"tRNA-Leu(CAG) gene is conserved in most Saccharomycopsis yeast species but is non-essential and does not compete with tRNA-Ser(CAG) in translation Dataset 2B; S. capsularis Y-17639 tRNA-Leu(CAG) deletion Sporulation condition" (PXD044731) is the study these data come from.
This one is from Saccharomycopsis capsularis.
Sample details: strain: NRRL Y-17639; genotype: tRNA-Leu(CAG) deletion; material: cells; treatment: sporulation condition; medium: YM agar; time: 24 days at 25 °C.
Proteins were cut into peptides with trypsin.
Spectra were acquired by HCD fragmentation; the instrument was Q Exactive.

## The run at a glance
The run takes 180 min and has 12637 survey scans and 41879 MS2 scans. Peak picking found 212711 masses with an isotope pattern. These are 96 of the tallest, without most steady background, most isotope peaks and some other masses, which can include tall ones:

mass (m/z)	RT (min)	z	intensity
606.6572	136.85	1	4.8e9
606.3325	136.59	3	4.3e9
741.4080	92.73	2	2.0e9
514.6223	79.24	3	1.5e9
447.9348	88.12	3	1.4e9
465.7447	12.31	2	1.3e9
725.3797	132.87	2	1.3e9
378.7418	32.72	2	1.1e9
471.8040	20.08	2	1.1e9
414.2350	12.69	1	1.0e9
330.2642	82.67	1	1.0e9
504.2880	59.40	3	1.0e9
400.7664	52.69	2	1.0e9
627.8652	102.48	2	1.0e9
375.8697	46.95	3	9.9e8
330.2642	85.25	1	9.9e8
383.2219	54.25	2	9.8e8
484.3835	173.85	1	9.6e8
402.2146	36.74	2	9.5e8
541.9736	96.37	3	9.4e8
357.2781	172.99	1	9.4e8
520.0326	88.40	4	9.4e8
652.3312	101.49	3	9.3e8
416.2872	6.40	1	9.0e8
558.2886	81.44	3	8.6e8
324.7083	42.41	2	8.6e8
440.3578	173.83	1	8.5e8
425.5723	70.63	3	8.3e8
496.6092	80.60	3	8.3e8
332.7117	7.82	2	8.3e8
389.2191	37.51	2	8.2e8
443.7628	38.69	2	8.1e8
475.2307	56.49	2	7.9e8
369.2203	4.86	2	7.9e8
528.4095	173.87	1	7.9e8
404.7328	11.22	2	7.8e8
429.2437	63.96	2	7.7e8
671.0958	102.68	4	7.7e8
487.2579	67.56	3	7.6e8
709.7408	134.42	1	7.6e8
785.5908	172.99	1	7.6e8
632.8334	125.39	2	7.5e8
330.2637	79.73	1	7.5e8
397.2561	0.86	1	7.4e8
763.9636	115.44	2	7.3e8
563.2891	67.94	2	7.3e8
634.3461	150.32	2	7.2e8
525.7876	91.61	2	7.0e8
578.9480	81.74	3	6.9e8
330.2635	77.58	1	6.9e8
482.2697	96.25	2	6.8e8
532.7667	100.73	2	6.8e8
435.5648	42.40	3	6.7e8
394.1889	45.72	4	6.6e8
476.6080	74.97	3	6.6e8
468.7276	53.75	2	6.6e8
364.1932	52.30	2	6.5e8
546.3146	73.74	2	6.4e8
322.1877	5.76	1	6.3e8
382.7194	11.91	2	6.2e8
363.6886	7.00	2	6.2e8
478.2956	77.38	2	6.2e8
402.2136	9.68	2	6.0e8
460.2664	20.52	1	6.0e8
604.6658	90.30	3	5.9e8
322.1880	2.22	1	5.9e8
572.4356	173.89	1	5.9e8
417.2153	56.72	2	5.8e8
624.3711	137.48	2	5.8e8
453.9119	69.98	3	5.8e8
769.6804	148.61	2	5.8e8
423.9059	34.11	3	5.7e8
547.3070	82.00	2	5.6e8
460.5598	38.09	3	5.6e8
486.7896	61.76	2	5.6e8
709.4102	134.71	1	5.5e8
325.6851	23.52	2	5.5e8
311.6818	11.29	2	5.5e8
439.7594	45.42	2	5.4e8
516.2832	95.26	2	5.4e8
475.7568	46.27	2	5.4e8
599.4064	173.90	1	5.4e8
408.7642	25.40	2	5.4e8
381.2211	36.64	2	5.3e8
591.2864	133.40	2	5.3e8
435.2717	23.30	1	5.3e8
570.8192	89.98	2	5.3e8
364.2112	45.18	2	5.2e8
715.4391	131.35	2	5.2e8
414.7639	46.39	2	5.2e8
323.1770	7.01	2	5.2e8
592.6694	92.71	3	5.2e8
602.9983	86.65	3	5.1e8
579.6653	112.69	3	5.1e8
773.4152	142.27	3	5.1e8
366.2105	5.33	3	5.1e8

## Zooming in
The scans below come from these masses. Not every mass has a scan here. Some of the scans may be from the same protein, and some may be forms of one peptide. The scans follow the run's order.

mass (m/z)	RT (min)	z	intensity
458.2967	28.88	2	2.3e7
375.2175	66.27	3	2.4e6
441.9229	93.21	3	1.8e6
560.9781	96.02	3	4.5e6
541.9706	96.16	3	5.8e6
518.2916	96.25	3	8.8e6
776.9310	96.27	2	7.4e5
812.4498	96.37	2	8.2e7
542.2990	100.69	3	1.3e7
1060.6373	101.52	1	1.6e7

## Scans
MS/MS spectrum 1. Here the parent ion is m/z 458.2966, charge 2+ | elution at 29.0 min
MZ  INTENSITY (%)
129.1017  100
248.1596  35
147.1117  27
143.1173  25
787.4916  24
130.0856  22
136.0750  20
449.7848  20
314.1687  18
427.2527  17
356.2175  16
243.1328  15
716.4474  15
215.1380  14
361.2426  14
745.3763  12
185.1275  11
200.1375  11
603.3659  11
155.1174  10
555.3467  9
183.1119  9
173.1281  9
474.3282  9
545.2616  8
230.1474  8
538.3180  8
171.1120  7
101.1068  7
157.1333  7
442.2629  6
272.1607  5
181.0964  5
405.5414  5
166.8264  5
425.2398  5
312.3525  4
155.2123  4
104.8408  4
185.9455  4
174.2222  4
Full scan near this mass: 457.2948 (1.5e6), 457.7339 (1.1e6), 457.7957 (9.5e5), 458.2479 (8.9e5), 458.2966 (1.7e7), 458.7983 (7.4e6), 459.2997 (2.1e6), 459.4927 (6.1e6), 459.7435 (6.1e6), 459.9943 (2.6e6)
Assigned peaks:
101.11 a1
129.10 y1-H2O
130.09 y1-NH3
147.11 y1
157.13 int AI-CO
183.11 b2-NH3
185.13 int AI
200.14 b2
215.14 int IT
230.15 y2-H2O
243.13 int IE
248.16 y2
314.17 int AIE
356.22 int IEI
361.24 y3
425.24 b4-NH3
427.25 int AIEI
442.26 b4
449.78 precursor-NH3++
474.33 y4
538.32 b5-NH3
555.35 b5
603.37 y5
716.45 y6
787.49 y7
Best match: KAIEIITK
Assignment confidence: almost certain
From: Small ribosomal subunit protein eS1 (RPS1, A0AAV5QIK4, Saccharomycopsis crataegensis)

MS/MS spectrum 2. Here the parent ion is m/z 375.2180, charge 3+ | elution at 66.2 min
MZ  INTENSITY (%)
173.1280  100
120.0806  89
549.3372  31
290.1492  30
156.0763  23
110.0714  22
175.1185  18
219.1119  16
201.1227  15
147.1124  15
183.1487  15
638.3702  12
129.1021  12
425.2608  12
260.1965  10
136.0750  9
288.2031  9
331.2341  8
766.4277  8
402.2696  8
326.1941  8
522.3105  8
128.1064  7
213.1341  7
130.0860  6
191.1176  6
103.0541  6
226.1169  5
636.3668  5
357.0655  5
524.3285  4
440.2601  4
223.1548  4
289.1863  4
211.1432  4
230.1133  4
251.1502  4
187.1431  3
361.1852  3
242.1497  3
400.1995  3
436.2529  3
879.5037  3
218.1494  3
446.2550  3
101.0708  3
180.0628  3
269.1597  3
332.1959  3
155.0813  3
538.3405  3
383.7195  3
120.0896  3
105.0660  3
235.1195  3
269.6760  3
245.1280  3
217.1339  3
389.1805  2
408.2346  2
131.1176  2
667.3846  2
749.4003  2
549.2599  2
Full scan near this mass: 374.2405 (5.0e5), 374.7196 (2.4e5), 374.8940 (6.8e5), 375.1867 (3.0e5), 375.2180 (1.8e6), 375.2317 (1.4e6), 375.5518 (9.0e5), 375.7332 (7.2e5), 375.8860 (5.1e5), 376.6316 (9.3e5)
Assigned peaks:
101.07 Imm-Q
110.07 Imm-H
120.08 Imm-F
175.12 y1
213.13 y3++
217.13 a2
245.13 b2
288.20 y2
326.19 y8+++
383.72 y6++
408.23 y3-NH3
425.26 y3
440.26 y7++
524.33 y4
638.37 y5
749.40 y6-NH3
766.43 y6
Best match: FPLQNVHIR
Assignment confidence: almost certain
From: Small ribosomal subunit protein eS1 (RPS1, A0AAV5QIK4, Saccharomycopsis crataegensis)

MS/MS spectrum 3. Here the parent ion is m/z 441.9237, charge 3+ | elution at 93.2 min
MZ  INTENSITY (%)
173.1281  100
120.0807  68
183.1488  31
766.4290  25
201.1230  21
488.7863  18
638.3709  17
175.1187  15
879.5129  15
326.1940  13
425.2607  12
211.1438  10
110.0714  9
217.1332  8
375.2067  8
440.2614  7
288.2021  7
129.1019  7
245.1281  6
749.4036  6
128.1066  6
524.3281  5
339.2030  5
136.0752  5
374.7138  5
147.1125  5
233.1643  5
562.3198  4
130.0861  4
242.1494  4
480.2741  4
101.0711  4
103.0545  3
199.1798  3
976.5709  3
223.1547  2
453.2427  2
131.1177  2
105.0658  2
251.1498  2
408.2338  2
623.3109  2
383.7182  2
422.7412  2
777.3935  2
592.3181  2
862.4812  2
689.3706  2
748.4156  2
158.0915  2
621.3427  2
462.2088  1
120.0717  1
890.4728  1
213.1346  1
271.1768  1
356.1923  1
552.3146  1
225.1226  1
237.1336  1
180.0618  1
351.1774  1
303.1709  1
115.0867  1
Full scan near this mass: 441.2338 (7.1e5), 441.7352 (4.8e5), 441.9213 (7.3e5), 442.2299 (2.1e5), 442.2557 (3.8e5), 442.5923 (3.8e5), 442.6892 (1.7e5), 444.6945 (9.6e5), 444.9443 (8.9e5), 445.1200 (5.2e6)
Relative to scan 2, the neutral mass is about 200.12 Da heavier. The peaks in common include scan 2's y3, y3++, y4, y5, y6, y6++, y7++ and y8+++.
Assigned peaks:
101.07 Imm-Q
110.07 Imm-H
120.08 Imm-F
158.09 y1-NH3
173.13 a2
175.12 y1
183.15 int PL-CO
201.12 b2
211.14 int PL
213.13 y3++
217.13 int FP-CO
223.15 int HI-CO
237.13 int VH
242.15 int LQ
245.13 int FP
251.15 int HI
271.18 y2-NH3
288.20 y2
326.19 y8+++
339.20 int PLQ
351.18 int NVH
356.19 int LQN
375.21 y6-NH3++
383.72 y6++
408.23 y3-NH3
425.26 y3
440.26 y7++
453.24 int PLQN
480.27 y8-NH3++
488.79 y8++
524.33 y4
552.31 int PLQNV
562.32 y9++
621.34 y5-NH3
638.37 y5
689.37 int PLQNVH
749.40 y6-NH3
766.43 y6
862.48 y7-NH3
879.51 y7
976.57 y8
Best match: SIFPLQNVHIR
Assignment confidence: almost certain
From: Small ribosomal subunit protein eS1 (RPS1, A0AAV5QIK4, Saccharomycopsis crataegensis)

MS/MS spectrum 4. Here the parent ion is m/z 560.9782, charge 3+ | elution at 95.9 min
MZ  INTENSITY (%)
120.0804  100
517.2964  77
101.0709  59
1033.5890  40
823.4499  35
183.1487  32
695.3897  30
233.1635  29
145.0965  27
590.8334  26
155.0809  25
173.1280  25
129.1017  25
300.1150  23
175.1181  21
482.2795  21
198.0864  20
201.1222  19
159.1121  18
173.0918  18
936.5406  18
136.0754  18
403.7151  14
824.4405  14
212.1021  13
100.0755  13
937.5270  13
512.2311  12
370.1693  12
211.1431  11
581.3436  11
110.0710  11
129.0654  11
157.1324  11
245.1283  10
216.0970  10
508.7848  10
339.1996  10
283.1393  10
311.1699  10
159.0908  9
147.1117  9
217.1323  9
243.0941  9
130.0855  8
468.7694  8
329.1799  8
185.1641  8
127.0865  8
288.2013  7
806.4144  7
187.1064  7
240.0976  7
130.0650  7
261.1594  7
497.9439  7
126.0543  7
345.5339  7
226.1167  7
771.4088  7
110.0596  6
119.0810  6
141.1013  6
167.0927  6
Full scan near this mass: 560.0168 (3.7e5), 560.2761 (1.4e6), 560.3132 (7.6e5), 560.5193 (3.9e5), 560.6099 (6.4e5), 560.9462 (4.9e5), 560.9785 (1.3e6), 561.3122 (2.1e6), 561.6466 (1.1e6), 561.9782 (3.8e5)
Assigned peaks:
101.07 Imm-Q
110.07 Imm-H
120.08 Imm-F
145.10 a2
155.08 b2-H2O
173.09 b2
173.13 int SI-CO
175.12 y1
183.15 int PL-CO
198.09 int QS-H2O
201.12 int SI
211.14 int PL
216.10 int QS
217.13 int FP-CO
233.16 int IF-CO
245.13 int FP
261.16 int IF
283.14 b3-H2O
288.20 y2
311.17 int QSI-H2O
329.18 int QSI
339.20 int PLQ
370.17 b4-H2O
403.72 y6-NH3++
468.77 y7++
482.28 y3
508.78 y8-NH3++
517.30 y8++
581.34 y4
590.83 y9++
695.39 y5
806.41 y6-NH3
823.45 y6
936.54 y7
1033.59 y8
Best match: ATQSIFPLQNVH[Carbamidomethyl]IR
Assignment confidence: highly likely
From: Small ribosomal subunit protein eS1 (RPS1, A0AAV5QIK4, Saccharomycopsis crataegensis)

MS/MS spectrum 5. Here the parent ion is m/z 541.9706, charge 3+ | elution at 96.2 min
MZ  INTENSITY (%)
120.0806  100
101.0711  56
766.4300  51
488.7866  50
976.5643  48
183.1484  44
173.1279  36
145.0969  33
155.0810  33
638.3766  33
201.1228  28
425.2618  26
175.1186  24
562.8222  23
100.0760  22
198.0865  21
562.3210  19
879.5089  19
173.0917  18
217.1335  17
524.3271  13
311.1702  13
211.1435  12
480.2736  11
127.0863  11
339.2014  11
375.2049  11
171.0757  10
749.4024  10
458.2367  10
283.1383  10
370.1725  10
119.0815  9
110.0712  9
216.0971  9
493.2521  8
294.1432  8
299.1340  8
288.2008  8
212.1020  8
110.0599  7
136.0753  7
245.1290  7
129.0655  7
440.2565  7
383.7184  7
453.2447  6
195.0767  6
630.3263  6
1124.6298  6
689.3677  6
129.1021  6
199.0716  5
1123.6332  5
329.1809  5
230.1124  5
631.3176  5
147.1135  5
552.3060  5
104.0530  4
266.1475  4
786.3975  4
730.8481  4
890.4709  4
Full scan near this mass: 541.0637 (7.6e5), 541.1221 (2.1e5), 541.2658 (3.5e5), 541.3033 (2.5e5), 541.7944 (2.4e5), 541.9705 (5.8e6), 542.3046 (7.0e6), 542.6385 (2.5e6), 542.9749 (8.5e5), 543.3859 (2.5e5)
Compared with scan 4, the neutral mass is about 57.02 Da lighter. The peaks in common include scan 4's b2, y1 and y2. Shifted by that mass: that scan's y3 to 425.26, y4 to 524.33, y5 to 638.38, y6 to 766.43, y7 to 879.51.
Assigned peaks:
101.07 Imm-Q
110.07 Imm-H
120.08 Imm-F
145.10 a2
155.08 b2-H2O
173.09 b2
173.13 int SI-CO
175.12 y1
183.15 int PL-CO
198.09 int QS-H2O
201.12 int SI
211.14 int PL
212.10 int TQ-H2O
216.10 int QS
217.13 int FP-CO
230.11 int TQ
245.13 int FP
283.14 b3-H2O
288.20 y2
311.17 int QSI-H2O
329.18 int QSI
339.20 int PLQ
370.17 b4-H2O
375.20 y6-NH3++
383.72 y6++
425.26 y3
440.26 y7++
453.24 int PLQN
480.27 y8-NH3++
488.79 y8++
524.33 y4
562.32 y9++
562.82 y9++ M+1
630.33 b6-H2O
638.38 y5
689.37 int PLQNVH
749.40 y6-NH3
766.43 y6
879.51 y7
976.56 y8
1123.63 y9
1124.63 y9 M+1
Best match: ATQSIFPLQNVHIR
Assignment confidence: almost certain
From: Small ribosomal subunit protein eS1 (RPS1, A0AAV5QIK4, Saccharomycopsis crataegensis)

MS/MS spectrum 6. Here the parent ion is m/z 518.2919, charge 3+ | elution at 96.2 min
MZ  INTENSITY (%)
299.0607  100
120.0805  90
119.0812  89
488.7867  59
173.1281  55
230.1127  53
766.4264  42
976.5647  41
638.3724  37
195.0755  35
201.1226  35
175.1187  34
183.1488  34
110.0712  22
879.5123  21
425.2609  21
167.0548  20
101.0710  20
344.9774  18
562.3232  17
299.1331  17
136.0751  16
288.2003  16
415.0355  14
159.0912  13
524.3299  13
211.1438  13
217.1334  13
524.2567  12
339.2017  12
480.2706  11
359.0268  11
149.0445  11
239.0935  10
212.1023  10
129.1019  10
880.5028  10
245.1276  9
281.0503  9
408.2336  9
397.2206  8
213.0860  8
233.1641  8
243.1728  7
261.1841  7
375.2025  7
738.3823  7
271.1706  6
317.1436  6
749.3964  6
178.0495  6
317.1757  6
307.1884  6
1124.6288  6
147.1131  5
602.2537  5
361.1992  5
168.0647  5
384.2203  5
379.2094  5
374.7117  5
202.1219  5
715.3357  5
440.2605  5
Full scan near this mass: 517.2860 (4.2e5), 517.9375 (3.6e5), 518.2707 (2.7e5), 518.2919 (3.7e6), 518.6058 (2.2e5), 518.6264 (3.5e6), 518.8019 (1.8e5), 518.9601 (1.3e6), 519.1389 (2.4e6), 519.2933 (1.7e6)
Compared with scan 5, the neutral mass is about 71.04 Da lighter. Shared peaks include that scan's y4, y5, y6, y7, y7++, y8, y8++ and y9++.
Assigned peaks:
101.07 Imm-Q
110.07 Imm-H
120.08 Imm-F
173.13 int SI-CO
175.12 y1
183.15 int PL-CO
201.12 int SI
211.14 int PL
212.10 b2-H2O
213.09 b2-NH3
217.13 int FP-CO
230.11 b2
245.13 int FP
288.20 y2
299.13 b3-H2O
317.14 b3
339.20 int PLQ
375.20 y6-NH3++
408.23 y3-NH3
425.26 y3
440.26 y7++
480.27 y8-NH3++
488.79 y8++
524.33 y4
562.32 y9++
638.37 y5
749.40 y6-NH3
766.43 y6
879.51 y7
976.56 y8
Best match: TQSIFPLQNVHIR
Assignment confidence: almost certain
From: Small ribosomal subunit protein eS1 (RPS1, A0AAV5QIK4, Saccharomycopsis crataegensis)

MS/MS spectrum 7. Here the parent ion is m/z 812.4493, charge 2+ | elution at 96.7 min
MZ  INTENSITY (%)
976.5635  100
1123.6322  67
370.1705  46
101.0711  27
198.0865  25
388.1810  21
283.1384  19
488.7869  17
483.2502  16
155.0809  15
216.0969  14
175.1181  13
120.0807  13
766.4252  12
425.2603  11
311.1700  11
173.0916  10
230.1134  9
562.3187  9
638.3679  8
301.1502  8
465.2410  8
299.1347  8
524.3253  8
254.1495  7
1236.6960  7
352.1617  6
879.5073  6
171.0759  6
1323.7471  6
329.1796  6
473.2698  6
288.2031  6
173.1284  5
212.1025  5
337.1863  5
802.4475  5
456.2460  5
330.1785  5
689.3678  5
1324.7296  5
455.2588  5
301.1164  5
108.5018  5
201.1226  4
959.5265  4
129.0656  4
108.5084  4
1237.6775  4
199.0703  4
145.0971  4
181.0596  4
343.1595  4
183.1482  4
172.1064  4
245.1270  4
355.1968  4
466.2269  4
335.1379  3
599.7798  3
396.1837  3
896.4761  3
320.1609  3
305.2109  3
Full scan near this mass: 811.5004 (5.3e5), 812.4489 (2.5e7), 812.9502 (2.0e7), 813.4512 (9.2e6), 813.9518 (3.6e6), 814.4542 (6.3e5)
Same neutral mass as scan 5, in a different charge state. Shared peaks include scan 5's y4, y5, y6, y7, y8, y8++, y9 and y9++.
Assigned peaks:
101.07 Imm-Q
120.08 Imm-F
145.10 a2
155.08 b2-H2O
173.09 b2
173.13 int SI-CO
175.12 y1
198.09 int QS-H2O
201.12 int SI
212.10 int TQ-H2O
216.10 int QS
230.11 int TQ
245.13 int FP
283.14 b3-H2O
288.20 y2
301.15 b3
311.17 int QSI-H2O
329.18 int QSI
370.17 b4-H2O
388.18 b4
425.26 y3
455.26 int LQNV
483.25 b5-H2O
488.79 y8++
524.33 y4
562.32 y9++
638.37 y5
689.37 int PLQNVH
766.43 y6
879.51 y7
959.53 y8-NH3
976.56 y8
1123.63 y9
1323.75 y11
Best match: ATQSIFPLQNVHIR
Assignment confidence: almost certain
From: Small ribosomal subunit protein eS1 (RPS1, A0AAV5QIK4, Saccharomycopsis crataegensis)

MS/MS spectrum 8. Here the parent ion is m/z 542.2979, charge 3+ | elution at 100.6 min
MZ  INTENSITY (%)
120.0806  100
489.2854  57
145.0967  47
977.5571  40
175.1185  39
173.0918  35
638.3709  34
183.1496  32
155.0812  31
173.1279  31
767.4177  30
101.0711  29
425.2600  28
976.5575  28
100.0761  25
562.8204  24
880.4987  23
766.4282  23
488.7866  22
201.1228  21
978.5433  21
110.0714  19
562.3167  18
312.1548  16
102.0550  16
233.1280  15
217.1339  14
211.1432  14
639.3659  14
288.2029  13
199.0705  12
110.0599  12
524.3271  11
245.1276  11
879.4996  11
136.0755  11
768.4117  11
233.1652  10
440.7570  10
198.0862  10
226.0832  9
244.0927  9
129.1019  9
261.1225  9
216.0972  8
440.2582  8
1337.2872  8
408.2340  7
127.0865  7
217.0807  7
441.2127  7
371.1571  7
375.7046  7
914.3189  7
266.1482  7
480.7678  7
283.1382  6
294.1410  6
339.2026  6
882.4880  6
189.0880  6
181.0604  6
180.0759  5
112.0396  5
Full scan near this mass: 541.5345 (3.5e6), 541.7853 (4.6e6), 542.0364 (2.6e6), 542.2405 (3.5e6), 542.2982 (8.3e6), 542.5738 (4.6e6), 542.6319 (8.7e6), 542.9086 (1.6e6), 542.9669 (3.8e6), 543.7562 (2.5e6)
Relative to scan 5, the neutral mass is about 0.98 Da heavier. Recurring here: that scan's b2, y1, y2, y3, y4 and y5. Shifted by that mass, divided by the ion's charge: that scan's y6 to 767.42, y7 to 880.50, y7++ to 440.76, y8 to 977.56, y8++ to 489.29.
Assigned peaks:
101.07 Imm-Q
110.07 Imm-H
120.08 Imm-F
145.10 a2
155.08 b2-H2O
173.09 b2
173.13 int SI-CO
175.12 y1
183.15 int PL-CO
198.09 int QS-H2O
201.12 int SI
211.14 int PL
216.10 int QS
217.13 int FP-CO
244.09 int Q[Deamidated]N
245.13 int FP
283.14 b3-H2O
288.20 y2
371.16 b4-NH3
375.70 y6-NH3++
408.23 y3-NH3
425.26 y3
440.76 y7++
480.77 y8-NH3++
489.29 y8++
524.33 y4
562.82 y9++
638.37 y5
767.42 y6
768.41 y13-H2O++
880.50 y7
977.56 y8
Best match: ATQSIFPLQ[Deamidated]NVHIR
Assignment confidence: more likely than not
Other candidates: ATQSIFPLQN[Deamidated]VHIR, less likely
The doubt is over which residue is modified.
From: Small ribosomal subunit protein eS1 (RPS1, A0AAV5QIK4, Saccharomycopsis crataegensis)

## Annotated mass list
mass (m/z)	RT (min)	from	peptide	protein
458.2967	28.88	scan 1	KAIEIITK	RPS1
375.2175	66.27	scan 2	FPLQNVHIR	RPS1
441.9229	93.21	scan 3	SIFPLQNVHIR	RPS1
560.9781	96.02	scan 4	ATQSIFPLQNVH[Carbamidomethyl]IR	RPS1
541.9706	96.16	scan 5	ATQSIFPLQNVHIR	RPS1
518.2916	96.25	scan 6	TQSIFPLQNVHIR	RPS1
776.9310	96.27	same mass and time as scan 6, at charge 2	TQSIFPLQNVHIR	RPS1
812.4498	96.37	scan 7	ATQSIFPLQNVHIR	RPS1
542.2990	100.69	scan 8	ATQSIFPLQ[Deamidated]NVHIR (site uncertain)	RPS1
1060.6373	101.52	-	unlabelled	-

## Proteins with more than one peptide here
- Scans 1, 2, 3, 4, 5, 6, 7 and 8: 5 peptides of Small ribosomal subunit protein eS1 (RPS1, A0AAV5QIK4, Saccharomycopsis crataegensis). These scans cover residues 167-174 and 200-213 of its 255 residues.